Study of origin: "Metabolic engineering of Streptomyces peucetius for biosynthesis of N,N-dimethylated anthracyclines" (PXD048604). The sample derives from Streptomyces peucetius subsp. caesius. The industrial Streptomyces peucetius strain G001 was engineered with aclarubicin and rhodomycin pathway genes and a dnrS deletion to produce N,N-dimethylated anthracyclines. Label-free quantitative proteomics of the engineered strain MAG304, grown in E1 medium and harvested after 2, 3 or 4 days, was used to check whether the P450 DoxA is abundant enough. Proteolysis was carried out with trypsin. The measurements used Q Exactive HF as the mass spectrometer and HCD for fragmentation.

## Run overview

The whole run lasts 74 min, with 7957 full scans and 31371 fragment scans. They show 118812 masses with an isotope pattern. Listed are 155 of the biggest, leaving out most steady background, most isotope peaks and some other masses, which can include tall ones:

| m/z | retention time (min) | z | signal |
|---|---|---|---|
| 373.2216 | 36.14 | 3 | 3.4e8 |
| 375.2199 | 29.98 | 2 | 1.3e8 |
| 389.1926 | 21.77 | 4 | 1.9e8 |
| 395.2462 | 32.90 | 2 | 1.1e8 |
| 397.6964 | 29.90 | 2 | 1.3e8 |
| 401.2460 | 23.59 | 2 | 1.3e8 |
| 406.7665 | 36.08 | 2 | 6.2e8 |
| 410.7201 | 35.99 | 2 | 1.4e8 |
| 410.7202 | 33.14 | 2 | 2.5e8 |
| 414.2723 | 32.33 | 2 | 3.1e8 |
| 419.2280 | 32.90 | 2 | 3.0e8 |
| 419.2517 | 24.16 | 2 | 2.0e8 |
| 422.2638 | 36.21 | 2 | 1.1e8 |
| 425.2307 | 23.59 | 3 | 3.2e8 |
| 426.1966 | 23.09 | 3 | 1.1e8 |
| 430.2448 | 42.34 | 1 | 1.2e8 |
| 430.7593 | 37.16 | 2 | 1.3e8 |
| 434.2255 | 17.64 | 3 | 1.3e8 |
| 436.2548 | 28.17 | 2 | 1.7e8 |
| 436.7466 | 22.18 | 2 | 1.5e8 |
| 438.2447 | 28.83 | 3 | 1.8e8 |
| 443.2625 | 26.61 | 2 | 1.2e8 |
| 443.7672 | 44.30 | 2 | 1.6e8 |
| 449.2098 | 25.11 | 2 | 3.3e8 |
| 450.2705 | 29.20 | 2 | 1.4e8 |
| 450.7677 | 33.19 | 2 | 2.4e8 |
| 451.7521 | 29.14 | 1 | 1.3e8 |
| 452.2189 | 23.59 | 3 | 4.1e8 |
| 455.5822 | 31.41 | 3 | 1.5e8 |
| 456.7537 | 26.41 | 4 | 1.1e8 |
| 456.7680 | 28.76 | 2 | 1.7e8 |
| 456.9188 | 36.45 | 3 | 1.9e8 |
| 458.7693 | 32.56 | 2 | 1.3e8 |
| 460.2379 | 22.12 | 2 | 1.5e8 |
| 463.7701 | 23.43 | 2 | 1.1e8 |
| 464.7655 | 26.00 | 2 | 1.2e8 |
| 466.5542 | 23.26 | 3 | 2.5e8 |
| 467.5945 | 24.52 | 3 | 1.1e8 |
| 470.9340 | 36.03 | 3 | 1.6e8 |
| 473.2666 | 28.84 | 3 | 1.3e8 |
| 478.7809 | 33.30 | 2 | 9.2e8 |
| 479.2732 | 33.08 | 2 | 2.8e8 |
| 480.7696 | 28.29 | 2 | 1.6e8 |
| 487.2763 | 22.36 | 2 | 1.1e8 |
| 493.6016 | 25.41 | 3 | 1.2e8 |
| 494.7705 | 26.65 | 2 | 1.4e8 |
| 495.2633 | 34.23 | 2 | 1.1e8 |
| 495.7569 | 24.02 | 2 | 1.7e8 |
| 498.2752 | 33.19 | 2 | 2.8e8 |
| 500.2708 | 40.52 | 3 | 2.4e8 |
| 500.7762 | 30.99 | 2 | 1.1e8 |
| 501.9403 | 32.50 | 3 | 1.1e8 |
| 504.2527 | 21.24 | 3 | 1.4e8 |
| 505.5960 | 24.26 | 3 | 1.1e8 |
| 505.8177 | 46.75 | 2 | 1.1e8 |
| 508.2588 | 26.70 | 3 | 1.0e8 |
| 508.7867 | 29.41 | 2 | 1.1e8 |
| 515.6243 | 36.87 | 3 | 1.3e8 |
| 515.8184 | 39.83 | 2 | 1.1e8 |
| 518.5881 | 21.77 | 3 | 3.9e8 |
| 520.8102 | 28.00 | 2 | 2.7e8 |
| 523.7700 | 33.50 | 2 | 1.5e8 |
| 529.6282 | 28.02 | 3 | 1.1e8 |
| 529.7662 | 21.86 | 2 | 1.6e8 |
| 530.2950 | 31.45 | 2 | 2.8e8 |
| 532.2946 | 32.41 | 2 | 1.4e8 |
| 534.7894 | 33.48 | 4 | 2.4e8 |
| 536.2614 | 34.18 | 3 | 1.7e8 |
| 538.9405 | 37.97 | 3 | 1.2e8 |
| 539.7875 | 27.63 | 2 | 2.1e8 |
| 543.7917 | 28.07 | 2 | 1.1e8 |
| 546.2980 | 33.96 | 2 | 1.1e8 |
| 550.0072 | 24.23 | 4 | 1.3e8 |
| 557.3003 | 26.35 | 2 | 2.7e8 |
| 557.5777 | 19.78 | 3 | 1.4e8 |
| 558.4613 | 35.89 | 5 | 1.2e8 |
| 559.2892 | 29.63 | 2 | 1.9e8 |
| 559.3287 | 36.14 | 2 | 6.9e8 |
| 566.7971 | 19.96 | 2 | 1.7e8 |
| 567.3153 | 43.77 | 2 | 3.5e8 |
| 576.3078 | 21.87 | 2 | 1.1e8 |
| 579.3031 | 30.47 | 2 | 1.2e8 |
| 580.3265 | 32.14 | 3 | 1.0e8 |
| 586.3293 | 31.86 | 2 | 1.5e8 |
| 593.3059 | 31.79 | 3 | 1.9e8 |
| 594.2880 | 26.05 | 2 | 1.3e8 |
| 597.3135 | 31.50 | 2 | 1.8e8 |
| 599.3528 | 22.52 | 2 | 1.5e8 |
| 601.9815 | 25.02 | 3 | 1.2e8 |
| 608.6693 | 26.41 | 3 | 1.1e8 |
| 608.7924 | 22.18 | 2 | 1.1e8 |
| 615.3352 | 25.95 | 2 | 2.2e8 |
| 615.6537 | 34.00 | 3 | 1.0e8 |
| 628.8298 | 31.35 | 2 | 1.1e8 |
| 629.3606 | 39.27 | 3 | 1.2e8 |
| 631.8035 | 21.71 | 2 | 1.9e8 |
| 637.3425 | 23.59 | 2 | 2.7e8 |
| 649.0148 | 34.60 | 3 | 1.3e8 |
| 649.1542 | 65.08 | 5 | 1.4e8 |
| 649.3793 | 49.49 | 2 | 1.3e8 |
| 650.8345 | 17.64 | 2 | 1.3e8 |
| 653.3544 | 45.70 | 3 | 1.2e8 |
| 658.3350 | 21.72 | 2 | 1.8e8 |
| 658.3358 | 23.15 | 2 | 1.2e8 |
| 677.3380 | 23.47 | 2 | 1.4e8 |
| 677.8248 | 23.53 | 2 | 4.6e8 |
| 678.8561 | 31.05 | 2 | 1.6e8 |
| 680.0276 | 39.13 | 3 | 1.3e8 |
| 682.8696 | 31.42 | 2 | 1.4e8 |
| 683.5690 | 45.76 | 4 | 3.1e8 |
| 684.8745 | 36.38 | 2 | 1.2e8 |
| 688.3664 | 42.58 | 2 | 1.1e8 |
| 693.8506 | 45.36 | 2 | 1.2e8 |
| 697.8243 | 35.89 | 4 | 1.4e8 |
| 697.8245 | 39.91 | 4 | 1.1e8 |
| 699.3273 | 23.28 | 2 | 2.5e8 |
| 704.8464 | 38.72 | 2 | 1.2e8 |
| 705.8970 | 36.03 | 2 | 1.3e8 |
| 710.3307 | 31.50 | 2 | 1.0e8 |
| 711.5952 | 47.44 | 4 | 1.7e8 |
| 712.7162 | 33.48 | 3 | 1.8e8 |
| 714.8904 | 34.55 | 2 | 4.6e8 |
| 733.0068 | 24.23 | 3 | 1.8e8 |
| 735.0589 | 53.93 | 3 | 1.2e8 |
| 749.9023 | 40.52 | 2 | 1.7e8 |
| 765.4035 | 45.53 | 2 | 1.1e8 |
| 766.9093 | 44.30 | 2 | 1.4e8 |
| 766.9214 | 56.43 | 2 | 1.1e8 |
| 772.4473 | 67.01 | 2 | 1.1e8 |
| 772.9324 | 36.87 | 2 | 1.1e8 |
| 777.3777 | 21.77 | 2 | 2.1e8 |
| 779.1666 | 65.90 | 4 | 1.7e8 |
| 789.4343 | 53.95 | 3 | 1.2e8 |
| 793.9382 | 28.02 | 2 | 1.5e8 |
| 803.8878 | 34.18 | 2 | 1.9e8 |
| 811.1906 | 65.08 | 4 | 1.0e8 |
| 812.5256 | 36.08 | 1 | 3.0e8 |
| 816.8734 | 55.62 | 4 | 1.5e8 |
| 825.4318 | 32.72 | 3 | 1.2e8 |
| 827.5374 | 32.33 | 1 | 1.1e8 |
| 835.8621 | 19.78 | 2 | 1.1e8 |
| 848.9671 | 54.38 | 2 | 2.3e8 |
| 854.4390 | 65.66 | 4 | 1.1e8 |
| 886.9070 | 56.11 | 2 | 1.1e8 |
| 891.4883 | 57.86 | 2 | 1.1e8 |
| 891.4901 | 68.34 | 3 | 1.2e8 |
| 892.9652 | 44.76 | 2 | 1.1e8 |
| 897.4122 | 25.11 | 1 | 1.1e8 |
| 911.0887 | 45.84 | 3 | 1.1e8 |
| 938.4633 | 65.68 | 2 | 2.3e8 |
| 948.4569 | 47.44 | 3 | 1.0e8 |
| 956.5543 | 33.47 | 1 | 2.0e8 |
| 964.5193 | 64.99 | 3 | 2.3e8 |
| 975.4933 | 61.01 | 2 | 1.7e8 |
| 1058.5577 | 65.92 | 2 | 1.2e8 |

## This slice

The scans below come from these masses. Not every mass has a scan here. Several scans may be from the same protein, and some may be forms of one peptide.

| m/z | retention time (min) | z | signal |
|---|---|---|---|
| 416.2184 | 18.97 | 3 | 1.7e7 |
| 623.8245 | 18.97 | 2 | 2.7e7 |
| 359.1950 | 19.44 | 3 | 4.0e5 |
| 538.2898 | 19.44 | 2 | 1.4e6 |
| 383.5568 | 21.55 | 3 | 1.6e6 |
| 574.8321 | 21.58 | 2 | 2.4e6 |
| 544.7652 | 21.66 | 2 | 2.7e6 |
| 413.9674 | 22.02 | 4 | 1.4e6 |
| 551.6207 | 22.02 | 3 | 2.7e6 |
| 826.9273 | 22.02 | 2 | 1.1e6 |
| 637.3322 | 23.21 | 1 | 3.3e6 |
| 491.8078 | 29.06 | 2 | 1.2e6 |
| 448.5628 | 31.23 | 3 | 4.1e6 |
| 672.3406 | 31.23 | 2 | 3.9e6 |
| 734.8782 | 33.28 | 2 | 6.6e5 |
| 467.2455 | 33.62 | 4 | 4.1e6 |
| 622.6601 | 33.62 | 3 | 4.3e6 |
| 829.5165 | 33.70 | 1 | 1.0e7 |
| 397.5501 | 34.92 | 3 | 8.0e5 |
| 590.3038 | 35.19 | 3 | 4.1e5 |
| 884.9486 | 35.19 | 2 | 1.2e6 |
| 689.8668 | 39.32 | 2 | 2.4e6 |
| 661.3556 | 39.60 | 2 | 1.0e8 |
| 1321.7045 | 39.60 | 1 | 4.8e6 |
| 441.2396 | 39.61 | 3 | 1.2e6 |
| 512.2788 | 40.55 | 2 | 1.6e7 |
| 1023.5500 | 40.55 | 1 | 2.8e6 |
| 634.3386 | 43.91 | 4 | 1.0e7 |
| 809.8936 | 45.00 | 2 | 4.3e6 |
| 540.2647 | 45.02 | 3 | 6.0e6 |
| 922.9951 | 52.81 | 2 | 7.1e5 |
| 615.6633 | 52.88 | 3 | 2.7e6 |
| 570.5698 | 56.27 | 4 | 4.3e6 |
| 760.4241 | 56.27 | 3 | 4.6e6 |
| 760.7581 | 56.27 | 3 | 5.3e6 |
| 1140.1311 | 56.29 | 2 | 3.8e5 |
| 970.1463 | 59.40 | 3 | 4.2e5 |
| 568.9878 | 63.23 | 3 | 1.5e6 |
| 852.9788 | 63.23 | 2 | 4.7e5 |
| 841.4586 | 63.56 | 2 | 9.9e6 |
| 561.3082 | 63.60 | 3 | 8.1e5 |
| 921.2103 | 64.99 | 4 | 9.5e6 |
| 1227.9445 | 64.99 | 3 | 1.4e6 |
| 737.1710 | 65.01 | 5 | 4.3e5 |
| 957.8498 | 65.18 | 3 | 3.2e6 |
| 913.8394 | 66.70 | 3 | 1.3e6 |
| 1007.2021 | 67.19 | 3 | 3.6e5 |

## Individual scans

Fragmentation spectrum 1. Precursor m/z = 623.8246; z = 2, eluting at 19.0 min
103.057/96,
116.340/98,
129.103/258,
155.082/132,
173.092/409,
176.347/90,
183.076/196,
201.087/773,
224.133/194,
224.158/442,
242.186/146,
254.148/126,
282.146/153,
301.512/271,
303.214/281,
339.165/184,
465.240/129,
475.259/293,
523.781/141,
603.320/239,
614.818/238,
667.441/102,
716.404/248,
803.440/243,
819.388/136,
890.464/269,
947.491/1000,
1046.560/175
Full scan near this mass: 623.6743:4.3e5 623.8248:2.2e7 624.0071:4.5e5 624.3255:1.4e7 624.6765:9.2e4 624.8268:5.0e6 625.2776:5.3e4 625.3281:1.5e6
Candidates, best first: {"EAVGSSLQGDRK": "high"}
Annotation:
947.49	y9
201.09	b2
173.09	a2
475.26	y4
303.21	y2
890.46	y8
129.10	y1-H2O
716.40	y6
803.44	y7
603.32	y5
614.82	p-H2O^2
183.08	b2-H2O
339.17	b4-H2O
1046.56	y10
282.15	b3-H2O
523.78	y10^2
465.24	y9-H2O^2

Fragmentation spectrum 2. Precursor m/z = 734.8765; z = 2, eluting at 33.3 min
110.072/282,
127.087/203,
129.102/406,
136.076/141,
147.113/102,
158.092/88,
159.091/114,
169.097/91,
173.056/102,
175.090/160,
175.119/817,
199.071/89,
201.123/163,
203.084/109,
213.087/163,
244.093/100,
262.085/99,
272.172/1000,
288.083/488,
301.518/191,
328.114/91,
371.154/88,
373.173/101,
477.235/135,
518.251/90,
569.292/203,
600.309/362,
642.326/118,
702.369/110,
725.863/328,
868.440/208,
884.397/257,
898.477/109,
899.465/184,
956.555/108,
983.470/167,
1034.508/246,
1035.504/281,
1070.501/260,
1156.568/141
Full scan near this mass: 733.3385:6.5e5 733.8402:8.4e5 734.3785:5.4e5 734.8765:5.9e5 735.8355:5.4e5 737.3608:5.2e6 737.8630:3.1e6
Candidates, best first: {"RGTGIDAVEWAHR as its M+1 isotope": "medium"}
Annotation:
175.12	y1
600.31	b6
725.86	p-NH3^2
110.07	immonium H
868.44	y7
569.29	y4
899.47	b9
983.47	y8
1156.57	b11
159.09	immonium W
158.09	y1-NH3

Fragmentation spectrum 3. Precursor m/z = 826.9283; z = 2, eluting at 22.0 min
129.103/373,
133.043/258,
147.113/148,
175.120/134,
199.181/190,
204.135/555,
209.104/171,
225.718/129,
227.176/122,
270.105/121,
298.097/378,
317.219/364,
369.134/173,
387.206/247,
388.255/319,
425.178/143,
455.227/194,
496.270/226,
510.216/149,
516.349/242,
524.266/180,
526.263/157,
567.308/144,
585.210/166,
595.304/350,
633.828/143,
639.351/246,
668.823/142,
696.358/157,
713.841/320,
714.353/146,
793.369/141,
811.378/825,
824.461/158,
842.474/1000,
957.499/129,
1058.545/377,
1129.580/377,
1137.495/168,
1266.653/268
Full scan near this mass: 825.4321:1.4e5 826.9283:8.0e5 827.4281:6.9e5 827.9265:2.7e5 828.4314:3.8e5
Candidates, best first: {"ILC(cam)HATDPNDKAIGK": "high"}
Protein: ABC transporter substrate-binding protein (OGH68_27020, A0ABY6IFP2)
Annotation:
842.47	y8
811.38	b7
204.14	y2
298.10	int. C(cam)H
1058.55	y10
1129.58	y11
129.10	y1-H2O
317.22	y3
595.30	b5
713.84	y13^2
388.26	y4
1266.65	y12
133.04	immonium C(cam)
387.21	b3
639.35	int. PNDKAI
516.35	y5
496.27	a4
455.23	int. PNDK
199.18	a2
524.27	b4
369.13	int. C(cam)HA
209.10	int. HA
1137.50	b10
824.46	y8-H2O
696.36	b6
526.26	int. PNDKA
147.11	y1
567.31	a5
425.18	int. HATD
633.83	y12^2
668.82	b12^2
793.37	b7-H2O
957.50	y9
227.18	b2
270.11	int. C(cam)H-CO

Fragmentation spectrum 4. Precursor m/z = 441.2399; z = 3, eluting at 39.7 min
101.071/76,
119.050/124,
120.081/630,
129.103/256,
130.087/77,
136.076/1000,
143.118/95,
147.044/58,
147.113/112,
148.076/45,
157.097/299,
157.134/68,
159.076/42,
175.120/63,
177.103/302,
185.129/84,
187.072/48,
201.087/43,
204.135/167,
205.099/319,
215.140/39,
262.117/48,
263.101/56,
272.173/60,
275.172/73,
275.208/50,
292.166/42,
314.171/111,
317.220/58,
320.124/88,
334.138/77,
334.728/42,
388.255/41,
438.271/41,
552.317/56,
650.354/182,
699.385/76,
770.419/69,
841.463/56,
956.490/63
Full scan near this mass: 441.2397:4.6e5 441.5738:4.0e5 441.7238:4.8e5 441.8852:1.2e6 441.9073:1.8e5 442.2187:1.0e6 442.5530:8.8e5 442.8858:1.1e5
Candidates, best first: {"LAELYSQELAGK": "high"}
Annotation:
136.08	immonium Y
129.10	y1-H2O
204.14	y2
147.11	y1
314.17	b3
185.13	b2
130.09	y1-NH3
101.07	immonium Q
275.17	y3
157.13	a2
388.26	y4
Looks chimeric with: YGFDAAFNYKK/3 at m/z 441.89, with y2 275.21, y3 438.27, y4 552.32, y5 699.39, y6 770.42, y7 841.46, y8 956.49

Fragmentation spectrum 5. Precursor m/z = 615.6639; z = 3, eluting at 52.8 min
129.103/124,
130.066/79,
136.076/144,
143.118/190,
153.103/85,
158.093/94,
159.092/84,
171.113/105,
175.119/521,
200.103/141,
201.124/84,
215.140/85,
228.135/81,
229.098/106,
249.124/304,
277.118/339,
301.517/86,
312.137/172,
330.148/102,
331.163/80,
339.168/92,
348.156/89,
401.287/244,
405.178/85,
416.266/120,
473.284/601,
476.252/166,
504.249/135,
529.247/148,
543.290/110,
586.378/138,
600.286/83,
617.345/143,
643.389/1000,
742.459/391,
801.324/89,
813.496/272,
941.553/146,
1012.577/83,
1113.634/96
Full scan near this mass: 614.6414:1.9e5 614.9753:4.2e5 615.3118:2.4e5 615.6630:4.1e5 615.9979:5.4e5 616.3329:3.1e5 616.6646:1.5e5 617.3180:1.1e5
Candidates, best first: {"FEAGVPMTAQAVGLGAAVR": "high"}
Annotation:
643.39	y7
473.28	y5
175.12	y1
742.46	y8
277.12	b2
249.12	a2
813.50	y9
143.12	int. AV-CO
476.25	a5
529.25	int. PMTAQ
941.55	y10
200.10	int. AQ
504.25	b5
416.27	y4
171.11	int. AV
330.15	b3-H2O
1113.63	y12
158.09	y1-NH3
348.16	b3
405.18	b4
600.29	int. PMTAQA
228.14	int. AGV

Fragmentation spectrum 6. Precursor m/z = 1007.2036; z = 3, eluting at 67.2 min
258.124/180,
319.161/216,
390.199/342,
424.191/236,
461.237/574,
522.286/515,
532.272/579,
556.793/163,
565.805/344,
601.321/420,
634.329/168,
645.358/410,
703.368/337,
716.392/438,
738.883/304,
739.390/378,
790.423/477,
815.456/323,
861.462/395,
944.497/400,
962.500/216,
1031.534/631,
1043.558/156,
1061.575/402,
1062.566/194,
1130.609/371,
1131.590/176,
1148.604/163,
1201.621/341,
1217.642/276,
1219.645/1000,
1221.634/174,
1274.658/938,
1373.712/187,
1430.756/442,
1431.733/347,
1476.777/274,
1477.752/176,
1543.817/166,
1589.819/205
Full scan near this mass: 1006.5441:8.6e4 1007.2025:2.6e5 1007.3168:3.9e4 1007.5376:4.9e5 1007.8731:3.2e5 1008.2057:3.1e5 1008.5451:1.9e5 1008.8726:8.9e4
Candidates, best first: {"HGTQPLGVATVSAWALGVGSVSEVALAAADGK": "high"}
Annotation:
1219.65	b13
1274.66	y14
1031.53	y11
532.27	y6
461.24	y5
522.29	b11-H2O^2
790.42	b8
1430.76	y16
716.39	y8
601.32	b13-H2O^2
645.36	y7
1061.58	b11
944.50	y10
861.46	b9
739.39	b15^2 iso1
1130.61	y12
565.81	y12^2
390.20	y4
1201.62	b13-H2O
703.37	b14^2
815.46	y9
738.88	b15^2
1217.64	y13
1476.78	b15
424.19	b4
962.50	b10
319.16	y3
1589.82	b16
1373.71	y15
258.12	y6-NH3^2
1131.59	b12-NH3
634.33	b6
1543.82	y17
556.79	y12-H2O^2
1148.60	b12
1043.56	b11-H2O

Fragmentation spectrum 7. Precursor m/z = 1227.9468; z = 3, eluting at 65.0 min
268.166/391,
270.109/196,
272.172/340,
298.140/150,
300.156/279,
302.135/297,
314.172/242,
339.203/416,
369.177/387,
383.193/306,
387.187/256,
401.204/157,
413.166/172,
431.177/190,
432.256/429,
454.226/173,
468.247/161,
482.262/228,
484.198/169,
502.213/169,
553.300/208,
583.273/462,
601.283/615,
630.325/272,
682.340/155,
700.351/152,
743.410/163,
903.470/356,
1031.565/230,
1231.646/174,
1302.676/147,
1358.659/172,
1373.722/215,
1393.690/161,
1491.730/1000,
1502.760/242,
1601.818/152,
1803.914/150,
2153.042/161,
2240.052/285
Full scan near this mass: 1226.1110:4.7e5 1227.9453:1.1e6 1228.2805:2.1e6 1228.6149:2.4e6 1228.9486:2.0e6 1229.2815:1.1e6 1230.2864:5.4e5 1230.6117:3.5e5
Candidates, best first: {"VAESVDVPVAAYQISGEYAMVEAAAEKGWIDREK": "fairly high"}
Annotation:
1491.73	y27^2
601.28	b6
583.27	b6-H2O
432.26	y3
339.20	int. PVAA
268.17	int. PVA
369.18	b4-H2O
903.47	y7
302.14	int. SVD
2240.05	y20
300.16	b3
630.33	int. PVAAYQ
387.19	b4
314.17	int. VDV
1502.76	y13
1031.57	y8
1373.72	y12
431.18	int. ESVD
1231.65	y10
468.25	b5-H2O
2153.04	y19
1393.69	y25^2
401.20	int. SVDV
682.34	b7-H2O
700.35	b7
1601.82	y14
1803.91	y16
1302.68	y11

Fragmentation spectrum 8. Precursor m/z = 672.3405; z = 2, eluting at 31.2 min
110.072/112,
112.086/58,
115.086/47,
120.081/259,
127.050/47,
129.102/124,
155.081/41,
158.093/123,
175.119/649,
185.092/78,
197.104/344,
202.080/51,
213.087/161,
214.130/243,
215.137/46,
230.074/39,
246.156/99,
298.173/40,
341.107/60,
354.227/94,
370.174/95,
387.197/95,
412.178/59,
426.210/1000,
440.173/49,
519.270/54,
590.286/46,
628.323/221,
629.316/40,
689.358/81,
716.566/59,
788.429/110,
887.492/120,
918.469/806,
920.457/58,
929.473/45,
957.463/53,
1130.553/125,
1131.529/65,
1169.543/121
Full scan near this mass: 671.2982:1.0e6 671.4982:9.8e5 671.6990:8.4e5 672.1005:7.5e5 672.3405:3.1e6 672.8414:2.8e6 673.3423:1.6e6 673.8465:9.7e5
Candidates, best first: {"GRPDPSFTVPDR": "fairly high"}
Protein: Peptide methionine sulfoxide reductase MsrA (msrA, A0ABY6IAP6)
Annotation:
426.21	b4
918.47	y8
175.12	y1
197.10	b2-NH3
120.08	immonium F
214.13	b2
213.09	int. PD
1130.55	y10
158.09	y1-NH3
1169.54	b11
370.17	y3-NH3
387.20	y3
185.09	int. PS
112.09	immonium R-NH3
957.46	b9

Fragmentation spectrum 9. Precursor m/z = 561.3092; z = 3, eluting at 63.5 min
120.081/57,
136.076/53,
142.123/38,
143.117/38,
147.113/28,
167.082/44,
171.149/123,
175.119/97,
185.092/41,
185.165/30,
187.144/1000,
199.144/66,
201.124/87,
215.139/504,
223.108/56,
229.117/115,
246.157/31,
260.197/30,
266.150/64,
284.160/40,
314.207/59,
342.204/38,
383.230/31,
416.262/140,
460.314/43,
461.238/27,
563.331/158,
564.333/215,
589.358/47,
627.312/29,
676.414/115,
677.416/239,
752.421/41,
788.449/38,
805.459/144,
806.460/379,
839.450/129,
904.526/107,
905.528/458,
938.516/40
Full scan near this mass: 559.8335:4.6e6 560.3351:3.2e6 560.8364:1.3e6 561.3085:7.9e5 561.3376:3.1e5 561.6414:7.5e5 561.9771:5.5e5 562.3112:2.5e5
Candidates, best first: {"VVFDPSVVSYESLLK": "high"}
Protein: Peptide methionine sulfoxide reductase MsrA (msrA, A0ABY6IAP6)
Annotation:
187.14	y3^2
839.45	y7
171.15	a2
199.14	b2
266.15	int. PSV-H2O
120.08	immonium F
136.08	immonium Y
589.36	y5
460.31	y4
752.42	y6
284.16	int. PSV
938.52	y8
383.23	int. PSVV
260.20	y2
627.31	b6-H2O
147.11	y1
461.24	b4
Looks chimeric with: TLVELFGLAR/2 at m/z 559.83, with y1 175.12, b2 215.14, y2 246.16, b3 314.21, y4 416.26, y5 563.33, y6 676.41, y7 805.46, y8 904.53

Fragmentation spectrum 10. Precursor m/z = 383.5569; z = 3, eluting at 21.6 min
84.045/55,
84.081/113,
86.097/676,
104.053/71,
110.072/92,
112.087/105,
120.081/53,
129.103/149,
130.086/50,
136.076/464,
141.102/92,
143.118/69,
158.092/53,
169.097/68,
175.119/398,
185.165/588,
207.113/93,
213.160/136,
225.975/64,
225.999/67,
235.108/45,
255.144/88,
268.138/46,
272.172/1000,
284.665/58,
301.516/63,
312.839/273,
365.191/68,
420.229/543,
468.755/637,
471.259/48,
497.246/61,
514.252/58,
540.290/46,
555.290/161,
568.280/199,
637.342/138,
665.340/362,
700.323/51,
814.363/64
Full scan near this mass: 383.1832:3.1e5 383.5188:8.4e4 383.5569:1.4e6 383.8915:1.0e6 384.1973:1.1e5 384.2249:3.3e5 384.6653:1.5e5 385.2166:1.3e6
Candidates, best first: {"VLPAGRPGEPR": "high"}
Annotation:
272.17	y2
86.10	immonium L/I
468.76	y9^2
185.17	a2
420.23	y8^2
175.12	y1
312.84	y9^3
555.29	y5
213.16	b2
112.09	immonium R-NH3
141.10	int. PA-CO
255.14	y2-NH3
169.10	int. PA
84.05	immonium E-H2O
158.09	y1-NH3

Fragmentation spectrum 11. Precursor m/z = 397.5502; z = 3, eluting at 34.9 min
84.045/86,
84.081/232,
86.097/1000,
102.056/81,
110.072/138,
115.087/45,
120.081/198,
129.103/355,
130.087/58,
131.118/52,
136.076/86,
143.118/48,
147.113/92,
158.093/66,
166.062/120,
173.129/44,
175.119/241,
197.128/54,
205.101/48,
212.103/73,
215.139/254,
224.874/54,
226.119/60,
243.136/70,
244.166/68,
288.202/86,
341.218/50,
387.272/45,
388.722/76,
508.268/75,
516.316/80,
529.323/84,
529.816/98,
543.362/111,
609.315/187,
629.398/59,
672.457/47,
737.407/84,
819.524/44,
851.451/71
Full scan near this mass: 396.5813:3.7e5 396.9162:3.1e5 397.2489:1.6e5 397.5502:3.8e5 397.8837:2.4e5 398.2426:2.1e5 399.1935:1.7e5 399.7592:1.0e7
Candidates, best first: {"LEPNKTFWR": "high"}
Protein: ABC transporter substrate-binding protein (OGH68_27020, A0ABY6IFP2)
Annotation:
86.10	immonium L/I
215.14	a2
175.12	y1
84.08	immonium K-NH3
120.08	immonium F
609.32	y4
84.05	immonium E-H2O
737.41	y5
102.06	immonium E
508.27	y3
212.10	int. PN
851.45	y6
243.14	b2
158.09	y1-NH3

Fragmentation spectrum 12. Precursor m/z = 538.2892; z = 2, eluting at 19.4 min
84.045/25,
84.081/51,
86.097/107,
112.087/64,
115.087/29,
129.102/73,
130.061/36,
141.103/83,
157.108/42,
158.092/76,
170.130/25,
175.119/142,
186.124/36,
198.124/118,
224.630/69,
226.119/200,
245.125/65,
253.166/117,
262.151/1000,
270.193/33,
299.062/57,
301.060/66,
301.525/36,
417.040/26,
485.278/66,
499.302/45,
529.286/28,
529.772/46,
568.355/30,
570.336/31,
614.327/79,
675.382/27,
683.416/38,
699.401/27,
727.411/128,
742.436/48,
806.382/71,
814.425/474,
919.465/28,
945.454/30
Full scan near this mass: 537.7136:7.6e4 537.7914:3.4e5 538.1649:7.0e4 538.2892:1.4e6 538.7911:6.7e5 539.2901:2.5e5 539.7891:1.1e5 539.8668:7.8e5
Candidates, best first: {"IRQAVMDSR": "high"}
Protein: CbiX/SirB N-terminal domain-containing protein (OGH68_04350, A0ABY6I426)
Annotation:
262.15	y2
814.43	b7
175.12	y1
253.17	b2-NH3
86.10	immonium L/I
158.09	y1-NH3
806.38	y7
245.13	y2-NH3
112.09	immonium R-NH3
529.77	p-NH3^2
157.11	y1-H2O
270.19	b2
568.36	b5
945.45	y8-NH3
529.29	p-H2O^2
699.40	b6
84.05	immonium Q-NH3

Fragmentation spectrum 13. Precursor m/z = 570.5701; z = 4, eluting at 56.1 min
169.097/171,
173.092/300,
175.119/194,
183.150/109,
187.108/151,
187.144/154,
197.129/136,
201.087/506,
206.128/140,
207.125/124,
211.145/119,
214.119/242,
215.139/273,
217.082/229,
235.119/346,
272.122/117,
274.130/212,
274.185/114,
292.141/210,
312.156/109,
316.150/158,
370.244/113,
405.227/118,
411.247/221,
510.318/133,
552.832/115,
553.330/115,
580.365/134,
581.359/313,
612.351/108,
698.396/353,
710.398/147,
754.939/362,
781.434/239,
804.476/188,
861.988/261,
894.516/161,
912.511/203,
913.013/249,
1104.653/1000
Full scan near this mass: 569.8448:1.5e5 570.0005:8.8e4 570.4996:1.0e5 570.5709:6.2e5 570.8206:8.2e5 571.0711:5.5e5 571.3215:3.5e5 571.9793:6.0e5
Candidates, best first: {"AAAELTDVLGPHPLLAEAVHVR": "high"}
Protein: CbiX/SirB N-terminal domain-containing protein (OGH68_04350, A0ABY6I426)
Annotation:
1104.65	y10
201.09	int. AE
754.94	y14^2
698.40	y13^2
235.12	int. PH
581.36	y5
173.09	int. AE-CO
215.14	int. LT
861.99	y16^2
913.01	y17^2 iso1
214.12	b3
781.43	y7
217.08	int. TD
411.25	y3
292.14	int. GPH
912.51	y17^2
175.12	y1
804.48	y15^2
894.52	y8
316.15	int. TDV
187.14	int. LT-CO
710.40	y6
206.13	y3^2
197.13	int. LT-H2O
510.32	y4
207.13	int. PH-CO
211.15	int. PL
405.23	int. LGPH
272.12	int. AAE
552.83	y10^2
553.33	y10^2 iso1
274.19	y2
183.15	int. PL-CO
612.35	y11-H2O^2

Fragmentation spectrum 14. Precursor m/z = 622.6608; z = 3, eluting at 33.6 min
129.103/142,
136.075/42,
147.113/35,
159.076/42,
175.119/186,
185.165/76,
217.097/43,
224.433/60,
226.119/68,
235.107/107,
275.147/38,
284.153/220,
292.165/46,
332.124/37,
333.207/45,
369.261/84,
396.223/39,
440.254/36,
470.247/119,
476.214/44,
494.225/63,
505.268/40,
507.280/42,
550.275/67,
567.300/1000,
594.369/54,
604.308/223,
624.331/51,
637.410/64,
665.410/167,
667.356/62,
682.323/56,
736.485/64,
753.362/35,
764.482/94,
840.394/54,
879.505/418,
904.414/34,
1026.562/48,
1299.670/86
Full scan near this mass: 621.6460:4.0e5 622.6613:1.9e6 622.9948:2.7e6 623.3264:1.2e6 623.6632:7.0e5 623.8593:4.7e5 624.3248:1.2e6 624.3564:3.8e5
Candidates, best first: {"VLRPQAVDFSADPGTHR": "high"}
Annotation:
567.30	y5
879.51	b8
284.15	y5^2
175.12	y1
665.41	b6
470.25	y4
235.11	int. FS
764.48	b7
1299.67	b12
369.26	b3
185.17	a2
226.12	int. PQ
550.28	y5-NH3
637.41	a6
736.49	a7
682.32	y6
594.37	b5
840.39	y8
1026.56	b9
333.21	b6^2
217.10	int. FS-H2O
159.08	int. SA
396.22	int. PQAV
275.15	y5-H2O^2
440.25	b8^2
753.36	y7

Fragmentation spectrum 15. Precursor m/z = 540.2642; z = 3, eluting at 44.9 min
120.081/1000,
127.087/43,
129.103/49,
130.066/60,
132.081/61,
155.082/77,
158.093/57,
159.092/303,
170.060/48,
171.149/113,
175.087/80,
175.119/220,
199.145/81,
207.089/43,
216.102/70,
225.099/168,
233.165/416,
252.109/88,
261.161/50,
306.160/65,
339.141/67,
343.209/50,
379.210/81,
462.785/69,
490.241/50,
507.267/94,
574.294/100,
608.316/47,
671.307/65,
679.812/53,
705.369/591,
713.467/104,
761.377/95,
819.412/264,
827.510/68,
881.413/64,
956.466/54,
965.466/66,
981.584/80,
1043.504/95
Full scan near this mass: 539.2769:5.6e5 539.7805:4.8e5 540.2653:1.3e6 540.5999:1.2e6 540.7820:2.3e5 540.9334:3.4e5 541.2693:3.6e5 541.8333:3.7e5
Candidates, best first: {"LFWESHNPTQGFR": "high"}
Protein: Peptide methionine sulfoxide reductase MsrA (msrA, A0ABY6IAP6)
Annotation:
120.08	immonium F
705.37	y6
233.17	a2
159.09	immonium W
819.41	y7
175.12	y1
225.10	int. SH
1043.50	y9
507.27	y4
252.11	int. HN
379.21	y3
339.14	int. SHN
671.31	y11-NH3^2
158.09	y1-NH3
956.47	y8
679.81	y11^2
261.16	b2
490.24	y4-NH3
608.32	y5
207.09	int. SH-H2O

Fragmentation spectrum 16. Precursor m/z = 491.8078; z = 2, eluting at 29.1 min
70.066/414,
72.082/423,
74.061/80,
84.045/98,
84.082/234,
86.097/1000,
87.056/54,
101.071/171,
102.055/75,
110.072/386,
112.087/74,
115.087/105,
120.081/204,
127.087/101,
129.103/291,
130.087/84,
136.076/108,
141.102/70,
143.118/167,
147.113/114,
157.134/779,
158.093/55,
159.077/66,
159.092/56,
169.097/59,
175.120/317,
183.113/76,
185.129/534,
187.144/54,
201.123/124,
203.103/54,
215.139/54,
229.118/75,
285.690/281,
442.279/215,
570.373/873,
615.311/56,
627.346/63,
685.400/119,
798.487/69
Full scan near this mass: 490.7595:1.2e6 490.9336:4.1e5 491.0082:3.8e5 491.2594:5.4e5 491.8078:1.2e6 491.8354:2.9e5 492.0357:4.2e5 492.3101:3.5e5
Candidates, best first: {"ALLDPAVRK": "high"}
Protein: ABC transporter substrate-binding protein (OGH68_27020, A0ABY6IFP2)
Annotation:
86.10	immonium L/I
570.37	y5
157.13	a2
185.13	b2
72.08	immonium V
70.07	immonium P
129.10	y1-H2O
285.69	y5^2
84.08	immonium K-NH3
201.12	int. LD-CO
685.40	y6
147.11	y1
130.09	y1-NH3
229.12	int. LD
112.09	immonium R-NH3
141.10	int. PA-CO
798.49	y7
169.10	int. PA

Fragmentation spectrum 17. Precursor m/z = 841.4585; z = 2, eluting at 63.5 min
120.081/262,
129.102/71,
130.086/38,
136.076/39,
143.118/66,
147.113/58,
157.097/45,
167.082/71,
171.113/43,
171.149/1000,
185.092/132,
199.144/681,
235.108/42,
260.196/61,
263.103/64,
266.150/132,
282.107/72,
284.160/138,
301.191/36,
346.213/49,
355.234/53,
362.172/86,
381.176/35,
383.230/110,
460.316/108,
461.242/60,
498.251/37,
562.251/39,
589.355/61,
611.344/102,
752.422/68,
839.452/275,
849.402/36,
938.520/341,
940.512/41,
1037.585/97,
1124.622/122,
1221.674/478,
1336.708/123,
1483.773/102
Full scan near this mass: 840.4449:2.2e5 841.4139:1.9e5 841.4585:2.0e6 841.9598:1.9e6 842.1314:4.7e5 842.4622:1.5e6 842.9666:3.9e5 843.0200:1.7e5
Same neutral mass as scan 9, in a different charge state and at about the same time. Shared peaks include scan 9's b4, y1, y2, y4, y5, y6, y7 and y8.
Candidates, best first: {"VVFDPSVVSYESLLK": "high"}
Protein: Peptide methionine sulfoxide reductase MsrA (msrA, A0ABY6IAP6)
Annotation:
171.15	a2
199.14	b2
1221.67	y11
938.52	y8
839.45	y7
120.08	immonium F
284.16	int. PSV
185.09	int. PS
266.15	int. PSV-H2O
1336.71	y12
1124.62	y10
383.23	int. PSVV
460.32	y4
611.34	y11^2
1483.77	y13
1037.59	y9
362.17	int. VFD
167.08	int. PS-H2O
129.10	y1-H2O
752.42	y6
263.10	int. FD
260.20	y2
589.36	y5
461.24	b4
147.11	y1
346.21	b3
157.10	int. PS-CO
235.11	int. FD-CO
136.08	immonium Y
130.09	y1-NH3

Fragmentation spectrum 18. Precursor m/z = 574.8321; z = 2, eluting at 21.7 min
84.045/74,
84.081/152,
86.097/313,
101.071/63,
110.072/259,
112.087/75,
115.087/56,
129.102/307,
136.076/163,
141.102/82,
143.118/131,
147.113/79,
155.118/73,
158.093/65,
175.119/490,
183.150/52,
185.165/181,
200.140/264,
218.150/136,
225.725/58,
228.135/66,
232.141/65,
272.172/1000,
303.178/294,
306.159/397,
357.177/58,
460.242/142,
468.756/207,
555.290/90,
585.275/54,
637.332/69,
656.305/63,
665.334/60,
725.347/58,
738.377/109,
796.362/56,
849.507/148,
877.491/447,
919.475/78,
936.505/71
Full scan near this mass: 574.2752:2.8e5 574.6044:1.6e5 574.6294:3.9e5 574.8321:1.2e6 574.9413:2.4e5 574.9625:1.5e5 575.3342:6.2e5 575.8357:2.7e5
The same neutral mass as scan 10, at another charge and at about the same time. Shared peaks include that scan's y1, y2, y5 and y9^2.
Candidates, best first: {"VLPAGRPGEPR": "fairly high"}
Annotation:
272.17	y2
175.12	y1
877.49	b9
86.10	immonium L/I
468.76	y9^2
185.17	a2
460.24	y9-NH3^2
555.29	y5
919.48	y9-NH3
112.09	immonium R-NH3
84.05	immonium E-H2O
936.51	y9
158.09	y1-NH3

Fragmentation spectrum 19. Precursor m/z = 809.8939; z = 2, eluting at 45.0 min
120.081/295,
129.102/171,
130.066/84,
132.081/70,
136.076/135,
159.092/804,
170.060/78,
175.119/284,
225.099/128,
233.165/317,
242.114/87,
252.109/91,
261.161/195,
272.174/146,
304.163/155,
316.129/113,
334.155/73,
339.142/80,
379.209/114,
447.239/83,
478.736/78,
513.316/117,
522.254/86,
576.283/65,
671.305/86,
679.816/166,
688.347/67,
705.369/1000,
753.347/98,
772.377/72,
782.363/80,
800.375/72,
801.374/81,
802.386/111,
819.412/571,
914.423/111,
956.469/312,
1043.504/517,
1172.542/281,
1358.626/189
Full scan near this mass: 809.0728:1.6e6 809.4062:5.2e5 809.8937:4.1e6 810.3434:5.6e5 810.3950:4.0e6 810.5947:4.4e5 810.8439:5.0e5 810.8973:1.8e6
The same neutral mass as scan 15, in a different charge state and at about the same time. The peaks in common include scan 15's b2, y1, y3, y6, y7, y8, y9 and y11^2.
Candidates, best first: {"LFWESHNPTQGFR": "high"}
Protein: Peptide methionine sulfoxide reductase MsrA (msrA, A0ABY6IAP6)
Annotation:
705.37	y6
159.09	immonium W
819.41	y7
1043.50	y9
233.17	a2
956.47	y8
120.08	immonium F
175.12	y1
1172.54	y10
261.16	b2
1358.63	y11
679.82	y11^2
225.10	int. SH
379.21	y3
316.13	int. WE
802.39	y7-NH3
914.42	b7
753.35	y12^2
252.11	int. HN
522.25	y9^2
671.31	y11-NH3^2
447.24	b3
801.37	p-NH3^2
339.14	int. SHN
782.36	b6-H2O
478.74	y8^2
334.16	int. FW
772.38	a6
800.38	b6
688.35	y6-NH3
576.28	b4

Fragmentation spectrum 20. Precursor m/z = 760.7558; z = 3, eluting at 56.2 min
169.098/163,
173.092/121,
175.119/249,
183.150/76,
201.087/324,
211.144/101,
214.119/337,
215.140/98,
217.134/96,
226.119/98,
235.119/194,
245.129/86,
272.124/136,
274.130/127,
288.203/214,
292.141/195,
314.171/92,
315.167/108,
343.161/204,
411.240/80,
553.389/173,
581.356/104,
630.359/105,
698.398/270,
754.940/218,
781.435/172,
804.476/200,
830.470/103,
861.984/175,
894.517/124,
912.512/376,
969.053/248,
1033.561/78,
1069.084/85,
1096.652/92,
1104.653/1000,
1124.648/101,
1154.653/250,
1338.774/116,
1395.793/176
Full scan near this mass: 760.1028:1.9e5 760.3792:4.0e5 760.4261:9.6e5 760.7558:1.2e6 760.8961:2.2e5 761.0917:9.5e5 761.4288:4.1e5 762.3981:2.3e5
Candidates, best first: {"AAAELTDVLGPHPLLAEAVHVR as its M+1 isotope": "high"}
Protein: CbiX/SirB N-terminal domain-containing protein (OGH68_04350, A0ABY6I426)
Annotation:
1104.65	y10
912.51	y17^2
214.12	b3
201.09	int. AE
698.40	y13^2
175.12	y1
969.05	y18^2
754.94	y14^2
343.16	b4
804.48	y15^2
292.14	int. GPH
235.12	int. PH
1395.79	y13
861.98	y16^2
781.44	y7
272.12	int. AAE
894.52	y8
173.09	int. AE-CO
1338.77	y12
315.17	a4
581.36	y5
211.14	int. PL
215.14	int. LT
314.17	int. AEL
1069.08	y20^2
183.15	int. PL-CO

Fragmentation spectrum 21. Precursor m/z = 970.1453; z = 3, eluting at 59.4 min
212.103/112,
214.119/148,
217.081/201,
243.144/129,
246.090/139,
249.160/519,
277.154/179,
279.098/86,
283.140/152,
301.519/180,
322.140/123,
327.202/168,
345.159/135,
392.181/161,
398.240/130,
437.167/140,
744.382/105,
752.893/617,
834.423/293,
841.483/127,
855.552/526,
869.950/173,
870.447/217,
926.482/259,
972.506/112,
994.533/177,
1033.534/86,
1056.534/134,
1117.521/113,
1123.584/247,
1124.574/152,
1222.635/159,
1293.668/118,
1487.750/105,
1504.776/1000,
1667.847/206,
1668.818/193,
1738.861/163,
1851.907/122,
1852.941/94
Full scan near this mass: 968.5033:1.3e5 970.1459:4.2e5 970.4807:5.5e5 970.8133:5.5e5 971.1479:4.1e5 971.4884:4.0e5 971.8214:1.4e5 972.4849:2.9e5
Candidates, best first: {"LYDTGYMNVLAYPNAVEAYRTDQIK": "fairly high"}
Protein: ABC transporter substrate-binding protein (OGH68_27020, A0ABY6IFP2)
Annotation:
1504.78	y13
752.89	y13^2
249.16	a2
834.42	y14^2
926.48	y16^2
1123.58	y9
870.45	y15^2 iso1
1667.85	y14
217.08	int. DT
277.15	b2
994.53	y8
869.95	y15^2
327.20	int. NVL
1738.86	y15
392.18	b3
1222.64	y10
283.14	int. PNA
214.12	int. NV
437.17	int. YDTG
246.09	int. MN
345.16	int. MNV
398.24	int. NVLA
243.14	y4-H2O^2
322.14	int. TGY
1293.67	y11
212.10	int. PN
744.38	y13-NH3^2
1487.75	y13-NH3
279.10	int. YD

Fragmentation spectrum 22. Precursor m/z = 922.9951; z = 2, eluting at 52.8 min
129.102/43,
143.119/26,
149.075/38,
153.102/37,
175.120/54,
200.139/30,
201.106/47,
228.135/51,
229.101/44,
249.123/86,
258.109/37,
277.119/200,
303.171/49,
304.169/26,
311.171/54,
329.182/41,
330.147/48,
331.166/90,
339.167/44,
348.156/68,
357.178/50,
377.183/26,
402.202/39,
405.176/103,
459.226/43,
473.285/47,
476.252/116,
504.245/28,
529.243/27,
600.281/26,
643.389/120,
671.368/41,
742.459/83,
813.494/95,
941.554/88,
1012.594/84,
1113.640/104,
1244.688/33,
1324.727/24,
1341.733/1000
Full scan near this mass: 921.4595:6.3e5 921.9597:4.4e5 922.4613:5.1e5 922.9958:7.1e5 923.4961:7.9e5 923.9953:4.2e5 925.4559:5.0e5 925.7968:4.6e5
The same neutral mass as scan 5, in a different charge state and at about the same time. Shared peaks include scan 5's b5, y1, y5, y7, y8, y9, y10 and y12.
Candidates, best first: {"FEAGVPMTAQAVGLGAAVR": "high"}
Annotation:
1341.73	y14
277.12	b2
643.39	y7
476.25	a5
1113.64	y12
405.18	b4
813.49	y9
941.55	y10
249.12	a2
1012.59	y11
742.46	y8
348.16	b3
175.12	y1
228.14	int. AGV
357.18	int. EAGV
330.15	b3-H2O
473.29	y5
201.11	int. PM-CO
229.10	int. PM
671.37	y14^2
258.11	int. EAG
1244.69	y13
504.25	b5
529.24	int. PMTAQ
600.28	int. PMTAQA
377.18	a4

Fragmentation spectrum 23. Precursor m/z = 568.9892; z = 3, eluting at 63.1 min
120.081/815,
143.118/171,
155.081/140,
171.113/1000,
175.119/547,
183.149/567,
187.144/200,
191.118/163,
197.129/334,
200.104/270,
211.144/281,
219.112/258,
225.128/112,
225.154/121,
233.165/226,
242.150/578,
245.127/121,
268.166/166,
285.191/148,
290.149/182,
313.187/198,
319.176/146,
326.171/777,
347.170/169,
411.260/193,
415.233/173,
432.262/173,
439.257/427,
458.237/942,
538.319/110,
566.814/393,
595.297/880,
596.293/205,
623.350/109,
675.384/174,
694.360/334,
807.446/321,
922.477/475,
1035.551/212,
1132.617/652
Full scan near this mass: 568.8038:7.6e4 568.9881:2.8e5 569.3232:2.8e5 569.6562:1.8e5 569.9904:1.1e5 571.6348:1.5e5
Candidates, best first: {"LGAAFLPLDLVHPADR": "high"}
Annotation:
171.11	b2
458.24	y4
595.30	y5
120.08	immonium F
326.17	int. PLD
1132.62	y10
242.15	b3
183.15	int. LP-CO
175.12	y1
922.48	y8
439.26	int. LPLD
566.81	y10^2
694.36	y6
807.45	y7
211.14	int. LP
200.10	int. GAA
219.11	int. AF
1035.55	y9
313.19	b4
290.15	y2
675.38	int. PLDLVH
143.12	a2
347.17	int. GAAF
191.12	int. AF-CO
285.19	a4
623.35	y11^2

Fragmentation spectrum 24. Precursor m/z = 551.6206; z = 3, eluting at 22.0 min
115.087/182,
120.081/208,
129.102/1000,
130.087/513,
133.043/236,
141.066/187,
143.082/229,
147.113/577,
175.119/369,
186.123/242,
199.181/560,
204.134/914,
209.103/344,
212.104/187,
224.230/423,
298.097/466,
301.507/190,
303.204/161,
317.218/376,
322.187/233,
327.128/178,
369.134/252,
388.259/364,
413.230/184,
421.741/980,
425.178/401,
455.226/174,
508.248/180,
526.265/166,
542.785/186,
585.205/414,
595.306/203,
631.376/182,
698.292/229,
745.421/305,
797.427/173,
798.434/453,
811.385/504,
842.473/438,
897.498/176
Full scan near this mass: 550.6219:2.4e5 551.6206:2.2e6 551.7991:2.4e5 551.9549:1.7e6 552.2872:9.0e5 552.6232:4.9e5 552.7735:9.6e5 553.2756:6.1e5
The same neutral mass as scan 3, at another charge and at about the same time. The peaks in common include that scan's b5, b7, y1, y2, y3, y4 and y8.
Candidates, best first: {"ILC(cam)HATDPNDKAIGK": "high"}
Protein: ABC transporter substrate-binding protein (OGH68_27020, A0ABY6IFP2)
Annotation:
129.10	y1-H2O
421.74	y8^2
204.13	y2
147.11	y1
199.18	a2
130.09	y1-NH3
811.39	b7
298.10	int. C(cam)H
842.47	y8
425.18	int. HATD
317.22	y3
388.26	y4
209.10	int. HA
745.42	y7
369.13	int. C(cam)HA
186.12	y2-H2O
133.04	immonium C(cam)
595.31	b5
212.10	int. PN
413.23	y8-NH3^2
631.38	y6
327.13	int. DPN
455.23	int. PNDK
526.27	int. PNDKA

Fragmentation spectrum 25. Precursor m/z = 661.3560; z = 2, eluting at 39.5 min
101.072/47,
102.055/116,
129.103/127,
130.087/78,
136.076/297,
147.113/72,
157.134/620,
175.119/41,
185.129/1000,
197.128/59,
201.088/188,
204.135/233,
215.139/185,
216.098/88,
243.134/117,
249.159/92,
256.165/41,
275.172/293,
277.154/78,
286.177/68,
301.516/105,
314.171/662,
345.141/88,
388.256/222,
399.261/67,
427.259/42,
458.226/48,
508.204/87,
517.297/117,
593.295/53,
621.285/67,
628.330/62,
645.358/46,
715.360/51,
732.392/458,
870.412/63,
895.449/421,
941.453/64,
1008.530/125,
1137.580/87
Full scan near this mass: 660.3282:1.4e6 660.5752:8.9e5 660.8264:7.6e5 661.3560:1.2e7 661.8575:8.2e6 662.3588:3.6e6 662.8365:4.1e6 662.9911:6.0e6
The same neutral mass as scan 4, in a different charge state and at about the same time. Shared peaks include that scan's b2, b3, y1, y2, y3 and y4.
Candidates, best first: {"LAELYSQELAGK": "high"}
Annotation:
185.13	b2
314.17	b3
157.13	a2
732.39	y7
895.45	y8
136.08	immonium Y
275.17	y3
204.14	y2
388.26	y4
201.09	int. AE
215.14	int. EL-CO
129.10	y1-H2O
1008.53	y9
517.30	y5
243.13	int. EL
102.06	immonium E
249.16	int. LY-CO
345.14	int. SQE
216.10	int. SQ
1137.58	y10
508.20	int. YSQE
130.09	y1-NH3
277.15	int. LY
147.11	y1
286.18	a3
399.26	a4
628.33	y6-NH3
715.36	y7-NH3
458.23	int. SQEL
101.07	immonium Q
645.36	y6
427.26	b4

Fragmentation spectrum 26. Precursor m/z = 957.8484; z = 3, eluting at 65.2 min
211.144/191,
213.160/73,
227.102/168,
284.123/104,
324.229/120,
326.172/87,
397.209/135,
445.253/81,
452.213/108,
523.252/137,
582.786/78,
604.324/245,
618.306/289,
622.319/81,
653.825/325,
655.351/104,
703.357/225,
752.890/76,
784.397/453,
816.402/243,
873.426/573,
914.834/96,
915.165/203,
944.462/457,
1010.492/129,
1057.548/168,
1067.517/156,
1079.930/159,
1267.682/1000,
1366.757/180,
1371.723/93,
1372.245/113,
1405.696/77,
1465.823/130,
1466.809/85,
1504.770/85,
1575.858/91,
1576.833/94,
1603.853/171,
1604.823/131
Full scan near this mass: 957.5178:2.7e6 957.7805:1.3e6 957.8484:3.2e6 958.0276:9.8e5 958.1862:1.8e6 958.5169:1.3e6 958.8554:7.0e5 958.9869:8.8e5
Candidates, best first: {"AAGREVAEPEGPAAVVVPLLAGPDNALMR as its M+1 isotope": "high"}
Protein: CbiX/SirB N-terminal domain-containing protein (OGH68_04350, A0ABY6I426)
Annotation:
1267.68	y12
873.43	y8
944.46	y9
784.40	b8
653.83	b14^2
618.31	b13^2
604.32	y5
816.40	y7
703.36	b15^2
211.14	int. PL
1366.76	y13
1603.85	b17
227.10	int. EP
1057.55	y10
1067.52	b11
523.25	int. PEGPAA
397.21	int. VAEP
1465.82	y14
1010.49	b10
324.23	int. PLL
452.21	int. PEGPA
284.12	int. PEG
655.35	b7
1575.86	a17
1504.77	b16
582.79	b12^2
1405.70	b15
752.89	b16^2

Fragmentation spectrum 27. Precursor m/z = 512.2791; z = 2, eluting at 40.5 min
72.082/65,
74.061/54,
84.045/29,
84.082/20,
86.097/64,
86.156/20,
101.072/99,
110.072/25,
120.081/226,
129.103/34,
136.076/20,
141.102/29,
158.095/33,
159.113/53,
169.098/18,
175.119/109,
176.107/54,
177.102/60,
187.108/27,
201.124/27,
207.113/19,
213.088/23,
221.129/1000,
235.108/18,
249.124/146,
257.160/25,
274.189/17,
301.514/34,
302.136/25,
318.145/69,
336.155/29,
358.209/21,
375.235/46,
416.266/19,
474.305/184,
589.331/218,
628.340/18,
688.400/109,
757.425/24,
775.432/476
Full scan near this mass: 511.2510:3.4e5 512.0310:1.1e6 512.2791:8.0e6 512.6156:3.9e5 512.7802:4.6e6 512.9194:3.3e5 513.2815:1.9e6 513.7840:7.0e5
Candidates, best first: {"TFSVDVTVR": "high"}
Annotation:
221.13	a2
775.43	y7
120.08	immonium F
589.33	y5
474.31	y4
249.12	b2
688.40	y6
175.12	y1
318.15	b3-H2O
72.08	immonium V
74.06	a1
159.11	int. SV-CO
375.24	y3
158.10	y1-NH3
336.16	b3
187.11	int. SV
201.12	int. VT
257.16	y2-NH3
302.14	int. SVD
757.43	y7-H2O
358.21	y3-NH3
207.11	int. FS-CO
235.11	int. FS
169.10	int. SV-H2O
274.19	y2

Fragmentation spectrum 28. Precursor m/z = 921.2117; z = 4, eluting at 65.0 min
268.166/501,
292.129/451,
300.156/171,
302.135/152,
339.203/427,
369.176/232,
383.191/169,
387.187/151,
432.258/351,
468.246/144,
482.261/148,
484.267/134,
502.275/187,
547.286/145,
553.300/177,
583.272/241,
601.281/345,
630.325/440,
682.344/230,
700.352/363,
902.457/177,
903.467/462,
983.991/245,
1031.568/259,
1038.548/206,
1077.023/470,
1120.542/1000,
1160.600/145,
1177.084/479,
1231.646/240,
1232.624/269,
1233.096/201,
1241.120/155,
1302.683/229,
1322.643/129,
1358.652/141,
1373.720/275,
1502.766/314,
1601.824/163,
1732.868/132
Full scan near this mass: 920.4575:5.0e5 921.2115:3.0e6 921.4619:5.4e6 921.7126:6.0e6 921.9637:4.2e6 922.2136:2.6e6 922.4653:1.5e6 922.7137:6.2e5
The same neutral mass as scan 7, in a different charge state and at about the same time. The peaks in common include that scan's y3, y7, y8, y10, y11, y12, y13 and y14.
Candidates, best first: {"VAESVDVPVAAYQISGEYAMVEAAAEKGWIDREK": "high"}
Annotation:
1120.54	y20^2
268.17	int. PVA
1177.08	y21^2
1077.02	y19^2
903.47	y7
292.13	int. YQ
630.33	int. PVAAYQ
339.20	int. PVAA
700.35	b7
432.26	y3
601.28	b6
1502.77	y13
1373.72	y12
1031.57	y8
983.99	y17^2
583.27	b6-H2O
1231.65	y10
369.18	b4-H2O
682.34	b7-H2O
1302.68	y11
1038.55	b11
902.46	y16^2
300.16	b3
1601.82	y14
1241.12	y22^2
302.14	int. SVD
387.19	b4
1160.60	y9
547.29	y4
468.25	b5-H2O
1732.87	y15
1322.64	y23^2

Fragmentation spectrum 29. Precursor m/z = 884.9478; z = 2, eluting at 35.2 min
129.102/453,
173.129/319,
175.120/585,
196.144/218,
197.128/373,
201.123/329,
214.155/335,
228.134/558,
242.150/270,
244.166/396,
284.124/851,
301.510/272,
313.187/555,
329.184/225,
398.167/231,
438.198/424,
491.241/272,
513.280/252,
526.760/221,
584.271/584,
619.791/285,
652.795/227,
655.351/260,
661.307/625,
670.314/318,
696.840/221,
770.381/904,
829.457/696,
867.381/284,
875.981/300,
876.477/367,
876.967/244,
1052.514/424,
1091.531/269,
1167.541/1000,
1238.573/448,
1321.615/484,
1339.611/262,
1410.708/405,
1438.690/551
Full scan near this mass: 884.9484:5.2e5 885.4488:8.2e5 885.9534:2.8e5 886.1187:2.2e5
Candidates, best first: {"VRQEAADNPADATVQIA": "high"}
Annotation:
1167.54	b11
770.38	b7
284.12	int. PAD
661.31	b13-H2O^2
584.27	b11^2
228.13	int. VQ
313.19	y3-H2O
1438.69	b14
1321.62	b13-H2O
1238.57	b12
1052.51	b10
214.16	int. QI-CO
201.12	int. TV
173.13	int. TV-CO
670.31	b13^2
619.79	b12^2
867.38	b8-NH3
491.24	b9^2
242.15	int. QI
1339.61	b13
655.35	b6
513.28	b4
398.17	int. ADNP
329.18	int. TVQ
526.76	b10^2

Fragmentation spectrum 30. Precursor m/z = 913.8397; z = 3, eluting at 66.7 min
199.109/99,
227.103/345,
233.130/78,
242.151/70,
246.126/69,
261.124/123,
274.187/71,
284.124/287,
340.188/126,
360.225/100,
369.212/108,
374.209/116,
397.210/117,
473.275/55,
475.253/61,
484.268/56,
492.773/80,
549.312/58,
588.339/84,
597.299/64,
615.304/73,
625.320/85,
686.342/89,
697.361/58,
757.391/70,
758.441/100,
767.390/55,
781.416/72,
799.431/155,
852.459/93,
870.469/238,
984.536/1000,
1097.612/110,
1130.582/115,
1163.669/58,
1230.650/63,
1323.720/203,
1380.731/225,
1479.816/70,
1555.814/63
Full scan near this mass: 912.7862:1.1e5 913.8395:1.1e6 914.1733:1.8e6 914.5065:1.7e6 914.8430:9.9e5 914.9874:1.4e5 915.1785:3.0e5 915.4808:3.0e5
Candidates, best first: {"GSGSVQLALAPYLVGPELPEGLLDAAAK as its M+3 isotope": "fairly high"}
Protein: CbiX/SirB N-terminal domain-containing protein (OGH68_04350, A0ABY6I426)
Annotation:
984.54	y10
227.10	int. PE
284.12	int. GPE
870.47	y9-NH3
1380.73	y14
1323.72	y13
340.19	int. PEL
261.12	int. PY
397.21	int. GPEL
374.21	int. PYL
1097.61	y11
360.23	y4
758.44	y8
199.11	int. PE-CO
625.32	int. PEGLLD
588.34	y6
492.77	y10^2
233.13	int. PY-CO
1479.82	y15
242.15	int. QL
475.25	y5
549.31	y11^2
484.27	y10-NH3^2
473.28	int. PYLV

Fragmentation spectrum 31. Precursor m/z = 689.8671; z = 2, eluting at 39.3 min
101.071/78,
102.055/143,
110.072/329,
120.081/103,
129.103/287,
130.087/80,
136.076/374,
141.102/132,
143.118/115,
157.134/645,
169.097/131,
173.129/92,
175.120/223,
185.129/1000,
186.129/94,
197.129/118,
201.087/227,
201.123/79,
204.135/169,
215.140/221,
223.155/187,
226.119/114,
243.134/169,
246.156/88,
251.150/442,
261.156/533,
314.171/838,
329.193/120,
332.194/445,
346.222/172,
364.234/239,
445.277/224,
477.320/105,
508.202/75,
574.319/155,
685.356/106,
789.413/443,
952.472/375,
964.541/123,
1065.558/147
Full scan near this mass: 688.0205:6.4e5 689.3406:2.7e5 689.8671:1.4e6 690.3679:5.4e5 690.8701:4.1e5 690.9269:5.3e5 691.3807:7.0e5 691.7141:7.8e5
Candidates, best first: none found

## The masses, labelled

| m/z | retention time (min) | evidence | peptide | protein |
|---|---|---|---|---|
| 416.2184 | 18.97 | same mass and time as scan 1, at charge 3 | EAVGSSLQGDRK | - |
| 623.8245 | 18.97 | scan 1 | EAVGSSLQGDRK | - |
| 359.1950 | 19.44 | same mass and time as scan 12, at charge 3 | IRQAVMDSR | CbiX/SirB N-terminal domain-containing protein (A0ABY6I426) |
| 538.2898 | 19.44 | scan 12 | IRQAVMDSR | CbiX/SirB N-terminal domain-containing protein (A0ABY6I426) |
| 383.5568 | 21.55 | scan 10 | VLPAGRPGEPR | - |
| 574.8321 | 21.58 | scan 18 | VLPAGRPGEPR | - |
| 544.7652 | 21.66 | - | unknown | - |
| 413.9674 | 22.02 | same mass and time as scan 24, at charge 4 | ILC(cam)HATDPNDKAIGK | ABC transporter substrate-binding protein (A0ABY6IFP2) |
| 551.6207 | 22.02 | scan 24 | ILC(cam)HATDPNDKAIGK | ABC transporter substrate-binding protein (A0ABY6IFP2) |
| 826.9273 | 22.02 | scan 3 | ILC(cam)HATDPNDKAIGK | ABC transporter substrate-binding protein (A0ABY6IFP2) |
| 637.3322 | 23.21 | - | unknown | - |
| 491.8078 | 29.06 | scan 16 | ALLDPAVRK | ABC transporter substrate-binding protein (A0ABY6IFP2) |
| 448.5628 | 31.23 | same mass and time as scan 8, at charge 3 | GRPDPSFTVPDR | msrA |
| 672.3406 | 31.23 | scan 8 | GRPDPSFTVPDR | msrA |
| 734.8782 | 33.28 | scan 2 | RGTGIDAVEWAHR as its M+1 isotope (uncertain) | - |
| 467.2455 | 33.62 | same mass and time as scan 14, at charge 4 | VLRPQAVDFSADPGTHR | - |
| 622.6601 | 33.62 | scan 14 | VLRPQAVDFSADPGTHR | - |
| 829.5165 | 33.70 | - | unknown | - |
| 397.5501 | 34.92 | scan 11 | LEPNKTFWR | ABC transporter substrate-binding protein (A0ABY6IFP2) |
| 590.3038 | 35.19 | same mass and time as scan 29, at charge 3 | VRQEAADNPADATVQIA | - |
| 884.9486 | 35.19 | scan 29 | VRQEAADNPADATVQIA | - |
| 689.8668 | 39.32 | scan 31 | unknown | - |
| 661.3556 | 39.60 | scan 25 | LAELYSQELAGK | - |
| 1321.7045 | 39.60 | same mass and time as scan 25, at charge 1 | LAELYSQELAGK | - |
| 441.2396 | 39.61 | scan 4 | LAELYSQELAGK | - |
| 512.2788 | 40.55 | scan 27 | TFSVDVTVR | - |
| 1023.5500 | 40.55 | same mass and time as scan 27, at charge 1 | TFSVDVTVR | - |
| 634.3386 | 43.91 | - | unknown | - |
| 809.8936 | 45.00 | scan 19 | LFWESHNPTQGFR | msrA |
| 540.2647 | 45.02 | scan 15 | LFWESHNPTQGFR | msrA |
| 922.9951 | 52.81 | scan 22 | FEAGVPMTAQAVGLGAAVR | - |
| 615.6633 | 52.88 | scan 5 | FEAGVPMTAQAVGLGAAVR | - |
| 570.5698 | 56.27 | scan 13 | AAAELTDVLGPHPLLAEAVHVR | CbiX/SirB N-terminal domain-containing protein (A0ABY6I426) |
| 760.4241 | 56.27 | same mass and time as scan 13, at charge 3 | AAAELTDVLGPHPLLAEAVHVR | CbiX/SirB N-terminal domain-containing protein (A0ABY6I426) |
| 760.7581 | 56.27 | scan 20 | AAAELTDVLGPHPLLAEAVHVR as its M+1 isotope | CbiX/SirB N-terminal domain-containing protein (A0ABY6I426) |
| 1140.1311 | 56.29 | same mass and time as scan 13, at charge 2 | AAAELTDVLGPHPLLAEAVHVR | CbiX/SirB N-terminal domain-containing protein (A0ABY6I426) |
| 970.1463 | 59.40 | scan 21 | LYDTGYMNVLAYPNAVEAYRTDQIK | ABC transporter substrate-binding protein (A0ABY6IFP2) |
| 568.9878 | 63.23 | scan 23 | LGAAFLPLDLVHPADR | - |
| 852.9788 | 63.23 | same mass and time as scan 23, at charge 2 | LGAAFLPLDLVHPADR | - |
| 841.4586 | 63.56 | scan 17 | VVFDPSVVSYESLLK | msrA |
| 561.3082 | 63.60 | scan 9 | VVFDPSVVSYESLLK | msrA |
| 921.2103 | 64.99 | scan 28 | VAESVDVPVAAYQISGEYAMVEAAAEKGWIDREK | - |
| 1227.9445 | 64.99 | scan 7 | VAESVDVPVAAYQISGEYAMVEAAAEKGWIDREK | - |
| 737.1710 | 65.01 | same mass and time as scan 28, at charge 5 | VAESVDVPVAAYQISGEYAMVEAAAEKGWIDREK | - |
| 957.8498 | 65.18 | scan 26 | AAGREVAEPEGPAAVVVPLLAGPDNALMR as its M+1 isotope | CbiX/SirB N-terminal domain-containing protein (A0ABY6I426) |
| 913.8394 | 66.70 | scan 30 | GSGSVQLALAPYLVGPELPEGLLDAAAK as its M+3 isotope | CbiX/SirB N-terminal domain-containing protein (A0ABY6I426) |
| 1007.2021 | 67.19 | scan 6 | HGTQPLGVATVSAWALGVGSVSEVALAAADGK | - |

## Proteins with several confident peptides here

- Scans 3, 11, 16, 21 and 24: 4 peptides of ABC transporter substrate-binding protein (OGH68_27020, A0ABY6IFP2). These scans cover residues 238-246, 327-335, 415-429 and 530-554 of its 625 residues.
- Scans 8, 9, 15, 17 and 19: 3 peptides of Peptide methionine sulfoxide reductase MsrA (msrA, A0ABY6IAP6). These scans cover residues 18-29 and 101-128 of its 220 residues.
- Scans 12, 13, 20, 26 and 30: 4 peptides of CbiX/SirB N-terminal domain-containing protein (OGH68_04350, A0ABY6I426). These scans cover residues 106-134, 136-166 and 239-266 of its 306 residues.